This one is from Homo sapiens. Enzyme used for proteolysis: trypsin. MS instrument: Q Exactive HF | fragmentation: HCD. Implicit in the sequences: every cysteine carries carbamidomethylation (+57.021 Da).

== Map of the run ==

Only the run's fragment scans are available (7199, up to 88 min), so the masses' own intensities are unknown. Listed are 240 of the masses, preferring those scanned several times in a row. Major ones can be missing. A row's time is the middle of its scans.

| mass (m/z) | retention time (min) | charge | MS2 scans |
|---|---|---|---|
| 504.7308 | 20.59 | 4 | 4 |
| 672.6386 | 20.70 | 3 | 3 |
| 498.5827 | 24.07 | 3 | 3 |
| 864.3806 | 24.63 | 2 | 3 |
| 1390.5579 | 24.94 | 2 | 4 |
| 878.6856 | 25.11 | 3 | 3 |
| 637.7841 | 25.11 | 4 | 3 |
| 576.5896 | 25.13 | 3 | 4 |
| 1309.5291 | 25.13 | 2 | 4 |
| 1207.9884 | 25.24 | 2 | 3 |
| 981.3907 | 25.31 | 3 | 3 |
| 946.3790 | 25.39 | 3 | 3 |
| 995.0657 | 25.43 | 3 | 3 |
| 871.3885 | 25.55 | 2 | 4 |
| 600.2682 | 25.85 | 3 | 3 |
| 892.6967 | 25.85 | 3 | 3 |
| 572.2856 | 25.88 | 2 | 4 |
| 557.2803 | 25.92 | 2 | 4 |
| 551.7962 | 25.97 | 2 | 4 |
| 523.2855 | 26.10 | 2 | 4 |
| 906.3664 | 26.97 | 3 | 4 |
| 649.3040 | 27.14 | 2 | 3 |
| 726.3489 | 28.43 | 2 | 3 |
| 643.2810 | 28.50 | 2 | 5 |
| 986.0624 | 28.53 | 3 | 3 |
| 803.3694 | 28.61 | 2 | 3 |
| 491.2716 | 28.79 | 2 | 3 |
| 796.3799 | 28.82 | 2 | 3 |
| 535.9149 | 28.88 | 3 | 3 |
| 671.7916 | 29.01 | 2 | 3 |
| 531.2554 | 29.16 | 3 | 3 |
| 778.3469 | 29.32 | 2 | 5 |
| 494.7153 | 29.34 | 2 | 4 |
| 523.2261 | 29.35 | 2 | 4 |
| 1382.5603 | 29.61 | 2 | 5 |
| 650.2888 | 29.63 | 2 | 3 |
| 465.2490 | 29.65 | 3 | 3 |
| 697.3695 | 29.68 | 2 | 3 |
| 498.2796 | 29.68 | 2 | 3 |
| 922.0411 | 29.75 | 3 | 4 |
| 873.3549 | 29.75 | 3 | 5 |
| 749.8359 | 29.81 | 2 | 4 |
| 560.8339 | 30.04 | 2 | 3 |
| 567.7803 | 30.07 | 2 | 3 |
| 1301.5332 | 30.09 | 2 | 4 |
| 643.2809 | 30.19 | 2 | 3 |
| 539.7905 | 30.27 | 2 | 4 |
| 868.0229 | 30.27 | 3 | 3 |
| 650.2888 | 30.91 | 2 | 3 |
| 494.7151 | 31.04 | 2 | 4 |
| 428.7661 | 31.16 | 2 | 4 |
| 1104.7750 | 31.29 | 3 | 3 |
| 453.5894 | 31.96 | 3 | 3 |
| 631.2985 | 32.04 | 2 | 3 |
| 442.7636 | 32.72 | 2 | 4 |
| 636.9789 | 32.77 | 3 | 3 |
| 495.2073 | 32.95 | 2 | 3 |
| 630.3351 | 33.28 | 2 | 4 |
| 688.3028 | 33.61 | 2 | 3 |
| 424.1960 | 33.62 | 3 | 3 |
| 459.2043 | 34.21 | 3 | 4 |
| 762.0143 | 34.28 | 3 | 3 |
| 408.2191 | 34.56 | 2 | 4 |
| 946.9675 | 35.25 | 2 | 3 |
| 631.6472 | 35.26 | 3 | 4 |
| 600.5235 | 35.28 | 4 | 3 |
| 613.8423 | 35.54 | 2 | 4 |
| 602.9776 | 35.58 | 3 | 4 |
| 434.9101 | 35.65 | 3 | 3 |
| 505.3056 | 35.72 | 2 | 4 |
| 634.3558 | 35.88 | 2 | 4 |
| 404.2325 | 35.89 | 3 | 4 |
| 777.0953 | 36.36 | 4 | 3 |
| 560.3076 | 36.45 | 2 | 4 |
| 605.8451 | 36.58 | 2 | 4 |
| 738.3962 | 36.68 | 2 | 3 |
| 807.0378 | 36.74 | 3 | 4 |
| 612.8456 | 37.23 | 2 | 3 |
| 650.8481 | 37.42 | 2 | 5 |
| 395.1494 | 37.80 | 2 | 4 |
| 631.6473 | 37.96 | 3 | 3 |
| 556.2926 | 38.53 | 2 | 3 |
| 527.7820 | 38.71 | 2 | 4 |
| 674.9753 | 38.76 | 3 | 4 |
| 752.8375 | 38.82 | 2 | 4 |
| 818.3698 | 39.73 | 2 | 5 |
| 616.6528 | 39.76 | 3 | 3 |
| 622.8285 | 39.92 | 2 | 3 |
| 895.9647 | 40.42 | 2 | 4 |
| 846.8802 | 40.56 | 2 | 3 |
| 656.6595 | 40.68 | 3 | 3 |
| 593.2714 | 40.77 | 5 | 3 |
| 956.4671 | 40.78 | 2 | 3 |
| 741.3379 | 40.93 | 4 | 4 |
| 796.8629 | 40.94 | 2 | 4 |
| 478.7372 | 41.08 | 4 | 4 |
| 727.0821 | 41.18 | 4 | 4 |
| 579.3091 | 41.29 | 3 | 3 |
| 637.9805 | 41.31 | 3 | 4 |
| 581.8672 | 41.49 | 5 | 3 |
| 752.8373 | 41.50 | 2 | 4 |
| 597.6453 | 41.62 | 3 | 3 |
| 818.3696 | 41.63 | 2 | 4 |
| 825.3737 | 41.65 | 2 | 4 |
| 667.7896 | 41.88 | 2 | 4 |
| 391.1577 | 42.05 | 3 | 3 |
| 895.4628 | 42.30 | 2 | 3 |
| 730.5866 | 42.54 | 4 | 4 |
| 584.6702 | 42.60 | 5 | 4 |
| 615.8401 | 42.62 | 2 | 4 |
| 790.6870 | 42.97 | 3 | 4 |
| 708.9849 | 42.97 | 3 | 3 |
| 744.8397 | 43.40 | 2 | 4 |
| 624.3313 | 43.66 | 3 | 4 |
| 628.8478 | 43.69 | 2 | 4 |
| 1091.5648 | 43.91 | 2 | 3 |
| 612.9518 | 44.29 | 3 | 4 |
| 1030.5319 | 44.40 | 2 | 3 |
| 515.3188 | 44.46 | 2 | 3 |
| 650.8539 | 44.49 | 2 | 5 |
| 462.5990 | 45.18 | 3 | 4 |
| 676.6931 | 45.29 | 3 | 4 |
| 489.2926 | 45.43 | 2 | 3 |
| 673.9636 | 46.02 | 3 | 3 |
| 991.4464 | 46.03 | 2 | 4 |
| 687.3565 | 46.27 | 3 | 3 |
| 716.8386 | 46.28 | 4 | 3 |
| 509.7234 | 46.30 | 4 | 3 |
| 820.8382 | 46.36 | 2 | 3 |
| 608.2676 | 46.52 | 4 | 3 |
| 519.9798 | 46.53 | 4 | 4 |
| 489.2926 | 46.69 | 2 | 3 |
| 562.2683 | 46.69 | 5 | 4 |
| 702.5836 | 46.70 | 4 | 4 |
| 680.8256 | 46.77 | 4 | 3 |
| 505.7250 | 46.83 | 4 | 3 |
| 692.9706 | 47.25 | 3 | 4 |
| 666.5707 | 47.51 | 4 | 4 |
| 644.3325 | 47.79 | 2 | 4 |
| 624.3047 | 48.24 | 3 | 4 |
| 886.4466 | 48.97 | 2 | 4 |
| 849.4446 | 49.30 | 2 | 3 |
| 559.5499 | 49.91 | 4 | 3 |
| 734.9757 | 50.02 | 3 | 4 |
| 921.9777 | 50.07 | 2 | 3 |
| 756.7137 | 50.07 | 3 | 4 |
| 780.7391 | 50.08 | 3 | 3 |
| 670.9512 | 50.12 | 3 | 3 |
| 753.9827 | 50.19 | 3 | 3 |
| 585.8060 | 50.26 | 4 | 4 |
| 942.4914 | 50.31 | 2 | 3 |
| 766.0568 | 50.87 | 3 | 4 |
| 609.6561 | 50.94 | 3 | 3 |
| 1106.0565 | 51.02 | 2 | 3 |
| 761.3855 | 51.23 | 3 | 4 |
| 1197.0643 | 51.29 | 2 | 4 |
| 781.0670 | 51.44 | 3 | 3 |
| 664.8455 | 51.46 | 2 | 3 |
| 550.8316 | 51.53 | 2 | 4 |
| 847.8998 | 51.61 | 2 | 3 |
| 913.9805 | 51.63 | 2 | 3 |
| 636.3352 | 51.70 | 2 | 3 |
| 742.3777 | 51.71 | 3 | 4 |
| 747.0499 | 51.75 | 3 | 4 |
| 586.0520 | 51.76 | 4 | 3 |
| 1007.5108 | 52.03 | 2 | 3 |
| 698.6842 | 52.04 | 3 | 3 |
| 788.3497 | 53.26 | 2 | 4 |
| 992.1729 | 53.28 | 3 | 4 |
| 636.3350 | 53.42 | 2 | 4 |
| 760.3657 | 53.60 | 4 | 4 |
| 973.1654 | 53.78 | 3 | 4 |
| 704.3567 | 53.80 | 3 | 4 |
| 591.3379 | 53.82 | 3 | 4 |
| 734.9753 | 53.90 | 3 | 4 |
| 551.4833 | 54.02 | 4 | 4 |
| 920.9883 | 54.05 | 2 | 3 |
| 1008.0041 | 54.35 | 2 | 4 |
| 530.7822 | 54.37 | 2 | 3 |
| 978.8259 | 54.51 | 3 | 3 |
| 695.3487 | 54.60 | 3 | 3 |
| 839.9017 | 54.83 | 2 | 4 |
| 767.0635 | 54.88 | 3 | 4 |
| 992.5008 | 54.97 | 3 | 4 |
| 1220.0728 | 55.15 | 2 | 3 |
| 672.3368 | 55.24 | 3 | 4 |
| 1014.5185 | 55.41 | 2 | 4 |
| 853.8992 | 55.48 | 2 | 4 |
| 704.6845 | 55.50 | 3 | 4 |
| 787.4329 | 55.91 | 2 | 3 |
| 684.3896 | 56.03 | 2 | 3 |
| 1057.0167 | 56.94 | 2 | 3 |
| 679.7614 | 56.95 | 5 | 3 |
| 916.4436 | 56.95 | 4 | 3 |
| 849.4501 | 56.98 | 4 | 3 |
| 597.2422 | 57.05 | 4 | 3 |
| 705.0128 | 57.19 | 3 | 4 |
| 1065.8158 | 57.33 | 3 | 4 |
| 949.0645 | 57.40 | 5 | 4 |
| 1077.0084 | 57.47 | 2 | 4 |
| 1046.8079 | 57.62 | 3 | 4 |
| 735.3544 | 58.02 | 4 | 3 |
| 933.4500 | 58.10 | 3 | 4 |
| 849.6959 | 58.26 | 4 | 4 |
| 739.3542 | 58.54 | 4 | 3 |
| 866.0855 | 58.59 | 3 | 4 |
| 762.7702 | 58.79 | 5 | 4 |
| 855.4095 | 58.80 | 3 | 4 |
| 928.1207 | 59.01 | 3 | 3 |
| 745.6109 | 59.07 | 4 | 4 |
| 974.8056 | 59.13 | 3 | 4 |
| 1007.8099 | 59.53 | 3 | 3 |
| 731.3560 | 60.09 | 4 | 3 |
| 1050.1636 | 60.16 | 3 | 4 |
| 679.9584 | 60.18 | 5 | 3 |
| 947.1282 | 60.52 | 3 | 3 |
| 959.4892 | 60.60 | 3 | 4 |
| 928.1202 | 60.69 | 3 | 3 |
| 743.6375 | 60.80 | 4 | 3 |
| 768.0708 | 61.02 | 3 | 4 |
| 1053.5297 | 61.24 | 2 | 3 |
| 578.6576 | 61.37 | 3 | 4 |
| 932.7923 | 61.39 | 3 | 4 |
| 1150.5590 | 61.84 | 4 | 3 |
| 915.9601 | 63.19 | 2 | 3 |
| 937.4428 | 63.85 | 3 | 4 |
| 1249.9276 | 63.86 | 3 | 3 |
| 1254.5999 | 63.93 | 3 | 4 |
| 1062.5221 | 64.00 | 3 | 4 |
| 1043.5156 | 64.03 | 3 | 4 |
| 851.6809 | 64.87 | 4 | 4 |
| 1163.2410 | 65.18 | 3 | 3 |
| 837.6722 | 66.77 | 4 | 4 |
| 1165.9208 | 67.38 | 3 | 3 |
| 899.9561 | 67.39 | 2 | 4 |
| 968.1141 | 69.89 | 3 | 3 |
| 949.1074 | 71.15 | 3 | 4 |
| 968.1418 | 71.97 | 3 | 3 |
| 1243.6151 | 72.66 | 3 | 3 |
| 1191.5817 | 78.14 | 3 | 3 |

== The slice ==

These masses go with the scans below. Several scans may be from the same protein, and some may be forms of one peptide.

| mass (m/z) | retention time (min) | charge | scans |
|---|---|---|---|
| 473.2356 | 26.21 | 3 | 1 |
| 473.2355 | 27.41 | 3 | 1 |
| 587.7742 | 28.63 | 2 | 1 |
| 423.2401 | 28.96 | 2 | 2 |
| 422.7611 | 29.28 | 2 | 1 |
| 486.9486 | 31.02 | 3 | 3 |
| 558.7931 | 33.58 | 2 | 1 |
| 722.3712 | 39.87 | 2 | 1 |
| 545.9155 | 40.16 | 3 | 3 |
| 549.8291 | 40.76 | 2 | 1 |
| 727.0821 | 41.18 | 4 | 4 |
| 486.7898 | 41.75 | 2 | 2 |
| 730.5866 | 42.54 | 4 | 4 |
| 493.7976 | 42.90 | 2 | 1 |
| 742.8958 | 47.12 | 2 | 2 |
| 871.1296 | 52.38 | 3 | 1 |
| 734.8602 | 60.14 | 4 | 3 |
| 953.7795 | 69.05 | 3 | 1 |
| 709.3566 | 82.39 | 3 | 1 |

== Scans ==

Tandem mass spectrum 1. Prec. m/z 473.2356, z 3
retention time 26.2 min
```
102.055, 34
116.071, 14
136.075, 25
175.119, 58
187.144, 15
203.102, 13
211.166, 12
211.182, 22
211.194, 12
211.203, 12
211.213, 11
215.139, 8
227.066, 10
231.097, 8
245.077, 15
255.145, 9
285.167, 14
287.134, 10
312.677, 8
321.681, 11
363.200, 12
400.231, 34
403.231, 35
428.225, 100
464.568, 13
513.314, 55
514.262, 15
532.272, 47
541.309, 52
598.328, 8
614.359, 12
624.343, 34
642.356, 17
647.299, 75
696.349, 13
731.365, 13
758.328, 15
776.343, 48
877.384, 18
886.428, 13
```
Fragment matches: 175.12 [y1 +R], 403.23 [y3 +VE], 532.27 [y4 +E], 647.30 [y5 +D], 776.34 [y6 +E], 877.38 [y7 +T], 285.17 [b3 +RAG], 428.23 [b4 +E[Methyl]], 541.31 [b5 +L], 642.36 [b6 +T], 321.68 [b6²⁺], 886.43 [b8 +ED], 287.13 [y2-NH3], 514.26 [y4-H2O], 758.33 [y6-H2O], 624.34 [b6-H2O], 312.68 [b6-H2O²⁺], 400.23 [a4], 513.31 [a5], 614.36 [a6], 187.14 [LT-CO internal], 203.10 [TE-CO internal], 215.14 [LT internal], 227.07 [ED-H2O internal], 231.10 [TE internal], 245.08 [ED internal], 102.06 [imm. E]
Candidates, best first: {"RAGE[Methyl]LTEDEVER": "85%", "anything else": "15%"}

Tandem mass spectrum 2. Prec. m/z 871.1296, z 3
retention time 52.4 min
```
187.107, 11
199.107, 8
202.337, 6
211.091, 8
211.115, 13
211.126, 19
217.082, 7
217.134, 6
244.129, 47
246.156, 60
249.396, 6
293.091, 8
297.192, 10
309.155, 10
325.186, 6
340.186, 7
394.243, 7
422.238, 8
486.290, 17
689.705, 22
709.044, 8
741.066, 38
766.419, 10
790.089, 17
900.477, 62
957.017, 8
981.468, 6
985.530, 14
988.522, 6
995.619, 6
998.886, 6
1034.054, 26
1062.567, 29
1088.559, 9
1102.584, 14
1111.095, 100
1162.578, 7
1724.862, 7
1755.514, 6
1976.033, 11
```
Fragment matches: none
Candidates, best first: no reliable match

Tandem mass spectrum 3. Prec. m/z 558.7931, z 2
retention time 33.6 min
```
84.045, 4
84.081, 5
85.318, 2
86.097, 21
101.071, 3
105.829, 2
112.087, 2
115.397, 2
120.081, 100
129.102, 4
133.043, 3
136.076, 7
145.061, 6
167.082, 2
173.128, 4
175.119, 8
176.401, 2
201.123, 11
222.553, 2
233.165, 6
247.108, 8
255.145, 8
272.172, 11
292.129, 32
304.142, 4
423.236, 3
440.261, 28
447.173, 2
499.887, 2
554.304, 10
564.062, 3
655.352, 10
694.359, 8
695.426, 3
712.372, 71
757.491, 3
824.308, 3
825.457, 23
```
Fragment matches: 175.12 [y1 +R], 272.17 [y2 +P], 440.26 [y4 +PA], 554.30 [y5 +N], 655.35 [y6 +T], 712.37 [y7 +G], 825.46 [y8 +L], 145.06 [b2 +SG], 292.13 [b3 +F], 255.15 [y2-NH3], 423.24 [y4-NH3], 694.36 [y7-H2O], 86.10 [imm. L/I], 112.09 [imm. R-NH3], 120.08 [imm. F]
Candidates, best first: {"SGFLGTNPAPR": "99%"}

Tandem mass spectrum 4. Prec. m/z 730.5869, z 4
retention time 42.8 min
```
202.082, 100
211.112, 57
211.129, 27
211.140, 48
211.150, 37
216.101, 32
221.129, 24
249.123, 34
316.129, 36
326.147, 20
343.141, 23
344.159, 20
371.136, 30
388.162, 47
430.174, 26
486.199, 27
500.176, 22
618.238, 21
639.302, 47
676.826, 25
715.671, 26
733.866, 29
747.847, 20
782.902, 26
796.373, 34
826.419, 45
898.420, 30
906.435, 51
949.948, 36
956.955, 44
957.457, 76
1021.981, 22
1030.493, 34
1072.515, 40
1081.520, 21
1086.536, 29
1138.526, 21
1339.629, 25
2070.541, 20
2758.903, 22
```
Fragment matches: 1086.54 [y9], 676.83 [y11²⁺ +HE], 782.90 [y13²⁺ +VL], 826.42 [y14²⁺ +S], 906.44 [y15²⁺ +C], 956.96 [y16²⁺ +T], 1030.49 [y17²⁺ +F], 202.08 [b2 +SN], 388.16 [b3 +W], 898.42 [y7-H2O], 1021.98 [y17-NH3²⁺], 371.14 [b3-NH3], 500.18 [b4-NH3], 221.13 [TF-CO internal], 249.12 [TF internal], 316.13 [WE internal], 344.16 [AGNT internal], 430.17 [NWE internal], 957.46 [y16²⁺+i]
Candidates, best first: {"SNWEAGNTFTCSVLHEGLHNHHTE[Methyl]K": "25%", "SNWEAGNTFTCSVLHE[Methyl]GLHNHHTEK": "10%", "anything else": "65%"}
The site of the modification is ambiguous.

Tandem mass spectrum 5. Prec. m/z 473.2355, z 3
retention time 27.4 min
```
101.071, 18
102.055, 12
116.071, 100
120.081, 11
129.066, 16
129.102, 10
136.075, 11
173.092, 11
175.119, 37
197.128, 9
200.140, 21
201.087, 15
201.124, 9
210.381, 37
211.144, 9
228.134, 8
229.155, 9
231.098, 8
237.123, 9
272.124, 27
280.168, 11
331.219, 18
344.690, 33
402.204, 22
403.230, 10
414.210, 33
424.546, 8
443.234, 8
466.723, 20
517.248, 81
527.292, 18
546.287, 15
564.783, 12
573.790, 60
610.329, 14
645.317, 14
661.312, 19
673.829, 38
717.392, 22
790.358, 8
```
Fragment matches: 175.12 [y1 +R], 403.23 [y3 +VE], 546.29 [y4 +E[Methyl]], 661.31 [y5 +D], 790.36 [y6 +E], 414.21 [b4], 527.29 [b5 +L], 610.33 [b6-H2O], 102.06 [imm. E]
Candidates, best first: {"RAGELTEDE[Methyl]VER": "85%", "anything else": "15%"}

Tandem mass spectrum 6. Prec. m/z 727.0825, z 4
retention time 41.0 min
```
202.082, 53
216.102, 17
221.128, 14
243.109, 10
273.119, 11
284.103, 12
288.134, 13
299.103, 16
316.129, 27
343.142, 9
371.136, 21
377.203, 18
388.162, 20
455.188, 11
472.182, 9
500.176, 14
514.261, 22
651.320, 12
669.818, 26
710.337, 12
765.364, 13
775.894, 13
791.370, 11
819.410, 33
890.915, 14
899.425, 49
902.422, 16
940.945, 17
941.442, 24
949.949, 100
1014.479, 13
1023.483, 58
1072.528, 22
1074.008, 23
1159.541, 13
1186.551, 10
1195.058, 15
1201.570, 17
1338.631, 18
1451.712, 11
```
Fragment matches: 377.20 [y3 +TEK], 514.26 [y4 +H], 651.32 [y5 +H], 765.36 [y6 +N], 902.42 [y7 +H], 1072.53 [y9 +GL], 1201.57 [y10 +E], 1338.63 [y11 +H], 669.82 [y11²⁺], 1451.71 [y12 +L], 775.89 [y13²⁺ +V], 819.41 [y14²⁺ +S], 899.43 [y15²⁺ +C], 949.95 [y16²⁺ +T], 1023.48 [y17²⁺ +F], 1074.01 [y18²⁺ +T], 1159.54 [y20²⁺ +GN], 1195.06 [y21²⁺ +A], 202.08 [b2 +SN], 388.16 [b3 +W], 890.92 [y15-NH3²⁺], 940.95 [y16-H2O²⁺], 941.44 [y16-NH3²⁺], 1014.48 [y17-H2O²⁺], 1186.55 [y21-NH3²⁺], 371.14 [b3-NH3], 500.18 [b4-NH3], 243.11 [AGN internal], 273.12 [GNT internal], 288.13 [WE-CO internal], 316.13 [WE internal]
Candidates, best first: {"SNWEAGNTFTCSVLHEGLHNHHTEK": "99%"}

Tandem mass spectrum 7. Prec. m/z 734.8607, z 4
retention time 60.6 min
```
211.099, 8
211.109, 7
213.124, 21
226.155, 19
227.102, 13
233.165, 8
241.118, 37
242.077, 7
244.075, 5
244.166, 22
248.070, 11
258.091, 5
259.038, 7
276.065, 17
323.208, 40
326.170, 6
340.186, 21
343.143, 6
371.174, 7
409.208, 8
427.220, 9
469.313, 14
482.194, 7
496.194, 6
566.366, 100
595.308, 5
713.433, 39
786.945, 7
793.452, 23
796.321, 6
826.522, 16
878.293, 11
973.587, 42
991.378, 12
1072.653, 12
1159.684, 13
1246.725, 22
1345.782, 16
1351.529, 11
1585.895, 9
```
Fragment matches: 244.17 [y2 +PK], 469.31 [y4 +PK], 566.37 [y5 +P], 713.43 [y6 +F], 826.52 [y7 +I], 973.59 [y8 +F], 1072.65 [y9 +V], 1159.68 [y10 +S], 1246.73 [y11 +S], 1345.78 [y12 +V], 1585.90 [y14 +PE[Methyl]], 793.45 [y14²⁺], 276.07 [b2 +DC], 878.29 [b7], 991.38 [b8 +I], 496.19 [b8²⁺], 1351.53 [b11 +CTV], 796.32 [b13²⁺ +PE[Methyl]], 226.16 [y2-H2O], 248.07 [a2], 213.12 [PE[Methyl]-CO internal], 241.12 [PE[Methyl] internal], 258.09 [PC internal], 323.21 [PPK internal], 340.19 [VPE[Methyl] internal], 371.17 [PCI internal], 427.22 [PE[Methyl]VS internal]
Candidates, best first: {"DCGCKPCICTVPE[Methyl]VSSVFIFPPKPK": "90%"}

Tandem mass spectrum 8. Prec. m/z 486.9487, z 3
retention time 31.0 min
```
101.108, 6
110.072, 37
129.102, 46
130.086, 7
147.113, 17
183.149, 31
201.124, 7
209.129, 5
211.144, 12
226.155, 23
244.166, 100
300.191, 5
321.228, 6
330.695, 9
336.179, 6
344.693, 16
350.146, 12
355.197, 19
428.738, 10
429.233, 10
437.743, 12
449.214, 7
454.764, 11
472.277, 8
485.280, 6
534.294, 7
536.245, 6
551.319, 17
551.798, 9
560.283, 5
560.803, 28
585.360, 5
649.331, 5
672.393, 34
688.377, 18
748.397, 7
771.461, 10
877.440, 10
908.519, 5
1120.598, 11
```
Fragment matches: 147.11 [y1 +K], 244.17 [y2 +P], 472.28 [y4 +VE], 585.36 [y5 +I], 672.39 [y6 +S], 771.46 [y7 +V], 908.52 [y8 +H], 454.76 [y8²⁺], 1120.60 [y10 +PD], 560.80 [y10²⁺], 226.16 [b2 +KP], 551.32 [b5 +LPD], 688.38 [b6 +H], 344.69 [b6²⁺], 437.74 [b8²⁺ +VS], 129.10 [y1-H2O], 130.09 [y1-NH3], 355.20 [y3-H2O], 551.80 [y10-H2O²⁺], 209.13 [b2-NH3], 321.23 [b3-H2O], 534.29 [b5-NH3], 336.18 [b6-NH3²⁺], 428.74 [b8-H2O²⁺], 429.23 [b8-NH3²⁺], 485.28 [b9-H2O²⁺], 101.11 [a1], 183.15 [PL-CO internal], 201.12 [SI internal], 211.14 [PL internal], 300.19 [VSI internal], 350.15 [PDH internal], 449.21 [PDHV internal], 536.25 [PDHVS internal], 560.28 [PLPDH internal], 649.33 [PDHVSI internal], 110.07 [imm. H]
Candidates, best first: {"KPLPDHVSIVEPK": "99%"}

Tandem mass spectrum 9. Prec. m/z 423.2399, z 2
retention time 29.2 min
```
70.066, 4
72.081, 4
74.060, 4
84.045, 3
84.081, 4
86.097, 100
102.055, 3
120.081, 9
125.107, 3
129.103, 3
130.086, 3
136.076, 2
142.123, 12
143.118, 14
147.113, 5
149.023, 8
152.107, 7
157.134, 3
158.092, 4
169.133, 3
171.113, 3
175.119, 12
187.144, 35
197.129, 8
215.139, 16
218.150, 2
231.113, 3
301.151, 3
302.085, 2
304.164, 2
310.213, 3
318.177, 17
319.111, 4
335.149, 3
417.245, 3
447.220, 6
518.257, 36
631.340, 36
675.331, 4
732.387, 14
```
Fragment matches: 175.12 [y1 +R], 318.18 [y2 +E[Methyl]], 447.22 [y3 +E], 518.26 [y4 +A], 631.34 [y5 +I], 732.39 [y6 +T], 215.14 [b2 +LT], 158.09 [y1-NH3], 301.15 [y2-NH3], 197.13 [b2-H2O], 310.21 [b3-H2O], 187.14 [a2], 74.06 [imm. T], 84.05 [imm. E-H2O], 86.10 [imm. L/I], 102.06 [imm. E]
Candidates, best first: {"LTIAEE[Methyl]R": "90%"}

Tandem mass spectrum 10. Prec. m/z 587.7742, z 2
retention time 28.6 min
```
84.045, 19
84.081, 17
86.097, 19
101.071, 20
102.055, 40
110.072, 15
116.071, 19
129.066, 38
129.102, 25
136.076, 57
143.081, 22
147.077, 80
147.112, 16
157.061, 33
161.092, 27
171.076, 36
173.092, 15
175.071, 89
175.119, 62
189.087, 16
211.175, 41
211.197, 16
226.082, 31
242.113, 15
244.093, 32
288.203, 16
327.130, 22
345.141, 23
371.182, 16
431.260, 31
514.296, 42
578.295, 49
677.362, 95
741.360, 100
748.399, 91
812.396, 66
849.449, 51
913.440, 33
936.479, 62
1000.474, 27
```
Fragment matches: 175.12 [y1 +R], 288.20 [y2 +L], 431.26 [y3 +E[Methyl]], 578.30 [y4 +M[Oxidation]], 741.36 [y5 +Y], 371.18 [y5²⁺], 913.44 [y7 +AT], 1000.47 [y8 +S], 175.07 [b2 +SS], 514.30 [y4-CH4SO], 677.36 [y5-CH4SO], 849.45 [y7-CH4SO], 936.48 [y8-CH4SO], 157.06 [b2-H2O], 244.09 [b3-H2O], 147.08 [a2], 173.09 [AT internal], 86.10 [imm. L/I], 136.08 [imm. Y]
Candidates, best first: {"SSSATYM[Oxidation]E[Methyl]LR": "70%", "SSSTAYM[Oxidation]E[Methyl]LR": "20%"}
Two adjacent residues could be the other way round.

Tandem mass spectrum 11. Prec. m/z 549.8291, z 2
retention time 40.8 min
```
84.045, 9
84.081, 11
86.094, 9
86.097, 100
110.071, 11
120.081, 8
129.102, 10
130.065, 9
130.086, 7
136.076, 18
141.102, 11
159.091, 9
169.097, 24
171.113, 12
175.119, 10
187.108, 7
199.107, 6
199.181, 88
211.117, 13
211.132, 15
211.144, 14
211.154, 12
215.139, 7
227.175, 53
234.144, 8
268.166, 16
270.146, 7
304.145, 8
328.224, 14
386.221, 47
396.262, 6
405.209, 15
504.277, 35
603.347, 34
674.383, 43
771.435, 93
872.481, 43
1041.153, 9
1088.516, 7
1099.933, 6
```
Fragment matches: 175.12 [y1 +R], 405.21 [y3 +SE[Methyl]], 504.28 [y4 +V], 603.35 [y5 +V], 674.38 [y6 +A], 771.44 [y7 +P], 386.22 [y7²⁺], 872.48 [y8 +T], 227.18 [b2 +LI], 328.22 [b3 +T], 199.18 [a2], 141.10 [PA-CO internal], 169.10 [PA internal], 171.11 [AV internal], 187.11 [VS internal], 199.11 [TP internal], 215.14 [IT internal], 268.17 [PAV internal], 270.15 [TPA internal], 86.10 [imm. L/I]
Candidates, best first: {"LITPAVVSE[Methyl]R": "90%"}

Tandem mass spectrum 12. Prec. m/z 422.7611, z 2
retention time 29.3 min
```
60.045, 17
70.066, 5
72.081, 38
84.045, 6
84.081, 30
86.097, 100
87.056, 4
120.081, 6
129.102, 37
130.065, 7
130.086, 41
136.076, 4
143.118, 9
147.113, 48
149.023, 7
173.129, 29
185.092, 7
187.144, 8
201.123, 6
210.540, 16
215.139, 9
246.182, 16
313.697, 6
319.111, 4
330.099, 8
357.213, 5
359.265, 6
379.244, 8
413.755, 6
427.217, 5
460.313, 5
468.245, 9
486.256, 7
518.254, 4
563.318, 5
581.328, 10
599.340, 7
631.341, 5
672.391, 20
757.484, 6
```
Fragment matches: 147.11 [y1 +K], 246.18 [y2 +V], 359.27 [y3 +I], 357.21 [b3 +KVE], 486.26 [b4 +E], 599.34 [b5 +I], 129.10 [y1-H2O], 130.09 [y1-NH3], 468.25 [b4-H2O], 581.33 [b5-H2O], 413.76 [prec-H2O²⁺], 72.08 [imm. V], 84.05 [imm. E-H2O], 84.08 [imm. K-NH3], 86.10 [imm. L/I]
Candidates, best first: {"KVEEIVK": "90%"}

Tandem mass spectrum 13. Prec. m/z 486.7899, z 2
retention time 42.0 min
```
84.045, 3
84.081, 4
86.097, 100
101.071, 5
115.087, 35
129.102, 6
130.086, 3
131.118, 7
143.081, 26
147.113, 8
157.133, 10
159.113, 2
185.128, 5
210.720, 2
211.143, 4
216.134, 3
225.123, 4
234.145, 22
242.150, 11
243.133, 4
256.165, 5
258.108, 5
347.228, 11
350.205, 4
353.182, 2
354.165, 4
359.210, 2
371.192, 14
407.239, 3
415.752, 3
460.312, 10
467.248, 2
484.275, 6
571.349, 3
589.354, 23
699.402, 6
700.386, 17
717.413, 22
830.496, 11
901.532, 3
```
Fragment matches: 147.11 [y1 +K], 234.15 [y2 +S], 347.23 [y3 +L], 460.31 [y4 +L], 589.35 [y5 +E], 717.41 [y6 +Q], 359.21 [y6²⁺], 830.50 [y7 +L], 415.75 [y7²⁺], 901.53 [y8 +A], 143.08 [b2 +AA], 256.17 [b3 +L], 129.10 [y1-H2O], 130.09 [y1-NH3], 216.13 [y2-H2O], 571.35 [y5-H2O], 699.40 [y6-H2O], 700.39 [y6-NH3], 350.21 [y6-H2O²⁺], 407.24 [y7-NH3²⁺], 115.09 [a2], 157.13 [AL-CO internal], 185.13 [AL internal], 225.12 [EL-H2O internal], 242.15 [LQ internal], 243.13 [EL internal], 258.11 [QE internal], 353.18 [LQE-H2O internal], 371.19 [LQE internal], 484.28 [LQEL internal], 84.05 [imm. E-H2O], 84.08 [imm. K-NH3], 86.10 [imm. L/I], 101.07 [imm. Q]
Candidates, best first: {"AALQELLSK": "99%"}

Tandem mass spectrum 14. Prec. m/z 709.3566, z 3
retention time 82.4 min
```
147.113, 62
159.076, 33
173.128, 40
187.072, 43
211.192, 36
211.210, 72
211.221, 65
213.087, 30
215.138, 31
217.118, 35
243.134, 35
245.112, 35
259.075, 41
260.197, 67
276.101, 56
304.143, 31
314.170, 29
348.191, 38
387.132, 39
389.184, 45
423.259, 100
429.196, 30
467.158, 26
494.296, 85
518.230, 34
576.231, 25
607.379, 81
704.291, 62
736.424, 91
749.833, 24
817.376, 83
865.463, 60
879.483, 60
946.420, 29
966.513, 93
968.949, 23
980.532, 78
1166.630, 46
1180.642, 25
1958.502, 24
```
Fragment matches: 147.11 [y1 +K], 260.20 [y2 +L], 423.26 [y3 +Y], 494.30 [y4 +A], 607.38 [y5 +L], 736.42 [y6 +E], 879.48 [y7 +E[Methyl]], 980.53 [y8 +T], 1180.64 [y10 +SL], 187.07 [b2 +AD], 429.20 [b4 +LE], 576.23 [b5 +M[Oxidation]], 704.29 [b6 +Q], 817.38 [b7 +I], 946.42 [b8 +E], 159.08 [a2], 215.14 [LT internal], 217.12 [TE[Methyl]-CO internal], 243.13 [LE internal], 245.11 [TE[Methyl] internal], 276.10 [M[Oxidation]Q internal], 314.17 [ELA internal], 348.19 [LAY internal], 389.18 [M[Oxidation]QI internal], 518.23 [LEM[Oxidation]Q internal]
Candidates, best first: {"ADLEM[Oxidation]QIESLTE[Methyl]ELAYLK": "70%", "ADLEM[Oxidation]QIE[Methyl]SLTEELAYLK": "10%", "anything else": "20%"}
The site of the modification is ambiguous.

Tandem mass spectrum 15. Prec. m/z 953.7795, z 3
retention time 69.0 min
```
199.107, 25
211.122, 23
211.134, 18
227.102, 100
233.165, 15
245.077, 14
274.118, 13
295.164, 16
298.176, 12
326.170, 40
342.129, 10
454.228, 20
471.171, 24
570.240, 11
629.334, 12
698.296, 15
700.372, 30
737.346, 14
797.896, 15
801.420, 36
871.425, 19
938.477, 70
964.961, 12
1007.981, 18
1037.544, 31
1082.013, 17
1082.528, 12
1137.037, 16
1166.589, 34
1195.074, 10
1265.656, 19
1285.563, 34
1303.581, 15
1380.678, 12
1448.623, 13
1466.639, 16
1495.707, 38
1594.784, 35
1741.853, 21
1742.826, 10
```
Fragment matches: none
Candidates, best first: no confident match

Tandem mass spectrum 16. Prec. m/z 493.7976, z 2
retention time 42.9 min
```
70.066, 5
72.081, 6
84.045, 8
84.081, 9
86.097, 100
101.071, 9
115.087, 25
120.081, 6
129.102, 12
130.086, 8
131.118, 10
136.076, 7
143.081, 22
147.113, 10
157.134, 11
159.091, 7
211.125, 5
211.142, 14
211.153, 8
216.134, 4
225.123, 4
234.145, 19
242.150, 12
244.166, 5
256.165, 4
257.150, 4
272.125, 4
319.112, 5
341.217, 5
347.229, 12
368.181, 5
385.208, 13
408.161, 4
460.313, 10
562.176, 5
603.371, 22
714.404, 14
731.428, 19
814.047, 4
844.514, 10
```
Compared with scan 13, this peptide measures about 14.02 Da heavier. Recurring here: that scan's b2, b3, y1, y2, y3 and y4. Shifted by that mass: scan 13's y5 to 603.37, y6 to 731.43, y7 to 844.51.
Fragment matches: 147.11 [y1 +K], 234.15 [y2 +S], 347.23 [y3 +L], 460.31 [y4 +L], 603.37 [y5 +E[Methyl]], 731.43 [y6 +Q], 844.51 [y7 +L], 143.08 [b2 +AA], 256.17 [b3 +L], 129.10 [y1-H2O], 130.09 [y1-NH3], 216.13 [y2-H2O], 714.40 [y6-NH3], 115.09 [a2], 242.15 [LQ internal], 257.15 [E[Methyl]L internal], 272.13 [QE[Methyl] internal], 385.21 [LQE[Methyl] internal], 84.05 [imm. Q-NH3], 84.08 [imm. K-NH3], 86.10 [imm. L/I], 101.07 [imm. Q]
Candidates, best first: {"AALQE[Methyl]LLSK": "90%"}

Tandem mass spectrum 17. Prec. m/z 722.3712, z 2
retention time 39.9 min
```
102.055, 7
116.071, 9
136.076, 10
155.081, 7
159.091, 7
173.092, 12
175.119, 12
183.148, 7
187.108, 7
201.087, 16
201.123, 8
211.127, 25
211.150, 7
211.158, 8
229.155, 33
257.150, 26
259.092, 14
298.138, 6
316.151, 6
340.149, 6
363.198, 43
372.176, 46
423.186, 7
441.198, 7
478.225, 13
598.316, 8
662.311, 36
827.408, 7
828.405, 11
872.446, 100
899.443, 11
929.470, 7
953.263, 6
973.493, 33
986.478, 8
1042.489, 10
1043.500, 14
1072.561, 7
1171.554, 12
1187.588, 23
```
Fragment matches: 175.12 [y1 +R], 363.20 [y3 +ST], 478.23 [y4 +D], 662.31 [y6 +PS], 872.45 [y8 +PI], 973.49 [y9 +T], 1072.56 [y10 +V], 1187.59 [y11 +D], 257.15 [b2 +IE[Methyl]], 372.18 [b3 +D], 229.16 [a2], 201.12 [VT internal], 259.09 [E[Methyl]D internal], 298.14 [DVT-H2O internal], 316.15 [DVT internal]
Candidates, best first: {"IE[Methyl]DVTPIPSDSTR": "90%"}

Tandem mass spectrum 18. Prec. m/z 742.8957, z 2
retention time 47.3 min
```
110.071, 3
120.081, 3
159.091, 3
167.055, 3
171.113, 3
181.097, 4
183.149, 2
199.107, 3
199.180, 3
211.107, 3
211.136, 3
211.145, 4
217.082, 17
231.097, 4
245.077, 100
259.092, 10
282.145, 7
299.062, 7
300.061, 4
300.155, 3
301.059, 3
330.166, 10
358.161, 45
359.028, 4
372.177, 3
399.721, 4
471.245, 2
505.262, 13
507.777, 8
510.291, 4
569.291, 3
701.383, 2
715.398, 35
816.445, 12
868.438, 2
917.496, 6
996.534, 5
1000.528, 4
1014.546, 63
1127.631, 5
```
Fragment matches: 505.26 [y4], 715.40 [y6 +PI], 816.45 [y7 +T], 917.50 [y8 +T], 1014.55 [y9 +P], 507.78 [y9²⁺], 1127.63 [y10 +L], 245.08 [b2 +DE], 358.16 [b3 +I], 471.25 [b4 +L], 399.72 [y7-H2O²⁺], 996.53 [y9-H2O], 217.08 [a2], 330.17 [a3], 171.11 [PT-CO internal], 181.10 [PT-H2O internal], 183.15 [LP-CO internal], 199.11 [PT internal], 211.15 [LP internal], 231.10 [SE[Methyl] internal], 282.15 [PTT-H2O internal], 300.16 [PTT internal], 510.29 [PTTPI internal], 569.29 [PISE[Methyl]Q internal]
Candidates, best first: {"DEILPTTPISE[Methyl]QK": "85%", "anything else": "15%"}

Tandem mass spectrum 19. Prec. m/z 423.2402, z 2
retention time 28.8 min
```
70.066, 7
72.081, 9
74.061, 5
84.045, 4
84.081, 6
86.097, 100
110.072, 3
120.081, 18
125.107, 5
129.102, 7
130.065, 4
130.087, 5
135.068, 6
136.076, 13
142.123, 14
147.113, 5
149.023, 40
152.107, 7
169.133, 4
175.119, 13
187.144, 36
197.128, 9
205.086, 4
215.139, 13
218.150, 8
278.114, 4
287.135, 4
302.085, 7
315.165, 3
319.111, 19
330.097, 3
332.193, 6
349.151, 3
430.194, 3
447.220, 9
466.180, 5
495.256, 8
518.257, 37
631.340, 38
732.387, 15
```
The same precursor as scan 9 and at about the same time. A modification may sit on another residue here, which would move the fragments between the two sites. Shared peaks include that scan's b2, y1, y3, y4, y5 and y6.
Fragment matches: 175.12 [y1 +R], 447.22 [y3 +E[Methyl]E], 518.26 [y4 +A], 631.34 [y5 +I], 732.39 [y6 +T], 215.14 [b2 +LT], 287.14 [y2-NH3], 430.19 [y3-NH3], 197.13 [b2-H2O], 187.14 [a2], 74.06 [imm. T], 84.05 [imm. E-H2O], 86.10 [imm. L/I]
Candidates, best first: {"LTIAE[Methyl]ER": "80%", "LTIAEE[Methyl]R": "10%"}
The site of the modification is ambiguous.

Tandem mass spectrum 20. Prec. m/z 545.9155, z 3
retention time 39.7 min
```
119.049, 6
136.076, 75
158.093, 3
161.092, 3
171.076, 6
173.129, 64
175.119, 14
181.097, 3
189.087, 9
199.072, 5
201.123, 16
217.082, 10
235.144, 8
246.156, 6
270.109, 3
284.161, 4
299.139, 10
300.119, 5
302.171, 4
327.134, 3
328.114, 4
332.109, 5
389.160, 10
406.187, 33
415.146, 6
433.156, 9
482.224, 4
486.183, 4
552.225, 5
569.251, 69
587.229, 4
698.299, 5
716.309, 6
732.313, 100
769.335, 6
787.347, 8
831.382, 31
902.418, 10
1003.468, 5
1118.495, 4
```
Fragment matches: none
Candidates, best first: unknown

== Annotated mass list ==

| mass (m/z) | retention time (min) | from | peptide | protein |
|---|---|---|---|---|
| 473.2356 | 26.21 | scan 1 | RAGE[Methyl]LTEDEVER | RPS18 |
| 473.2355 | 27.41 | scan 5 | RAGELTEDE[Methyl]VER | RPS18 |
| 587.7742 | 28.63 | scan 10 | SSSATYM[Oxidation]E[Methyl]LR (uncertain) | - |
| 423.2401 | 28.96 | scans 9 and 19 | LTIAEE[Methyl]R | RPS4X (or a close relative) |
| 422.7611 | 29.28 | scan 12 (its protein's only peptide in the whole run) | KVEEIVK | SYNE1 (rests on one peptide) |
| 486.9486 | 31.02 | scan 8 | KPLPDHVSIVEPK | RPS3 |
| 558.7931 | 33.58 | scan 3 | SGFLGTNPAPR | DERPC |
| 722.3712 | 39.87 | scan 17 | IE[Methyl]DVTPIPSDSTR | RPS14 |
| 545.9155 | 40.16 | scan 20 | unlabelled | - |
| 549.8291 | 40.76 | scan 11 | LITPAVVSE[Methyl]R | RPS25 |
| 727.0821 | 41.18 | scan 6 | SNWEAGNTFTCSVLHEGLHNHHTEK | - |
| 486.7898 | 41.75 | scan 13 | AALQELLSK | RPS25 |
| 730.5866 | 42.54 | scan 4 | SNWEAGNTFTCSVLHEGLHNHHTE[Methyl]K (only a guess) | - |
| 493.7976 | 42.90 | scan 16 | AALQE[Methyl]LLSK | RPS25 |
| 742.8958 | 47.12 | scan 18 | DEILPTTPISE[Methyl]QK | RPS3 |
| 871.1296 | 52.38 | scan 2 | unlabelled | - |
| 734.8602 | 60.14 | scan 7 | DCGCKPCICTVPE[Methyl]VSSVFIFPPKPK | - |
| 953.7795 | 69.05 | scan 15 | unlabelled | - |
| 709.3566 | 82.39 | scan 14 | ADLEM[Oxidation]QIESLTE[Methyl]ELAYLK (site uncertain) | KRT10 (or a close relative), a contaminant |

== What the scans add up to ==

- Scans 8 and 18: 2 peptides of Small ribosomal subunit protein uS3 (RPS3, P23396). These scans cover residues 202-227 of its 243 residues.
- Scans 11, 13 and 16: 2 peptides of Small ribosomal subunit protein eS25 (RPS25, P62851). These scans cover residues 67-76 and 86-94 of its 125 residues.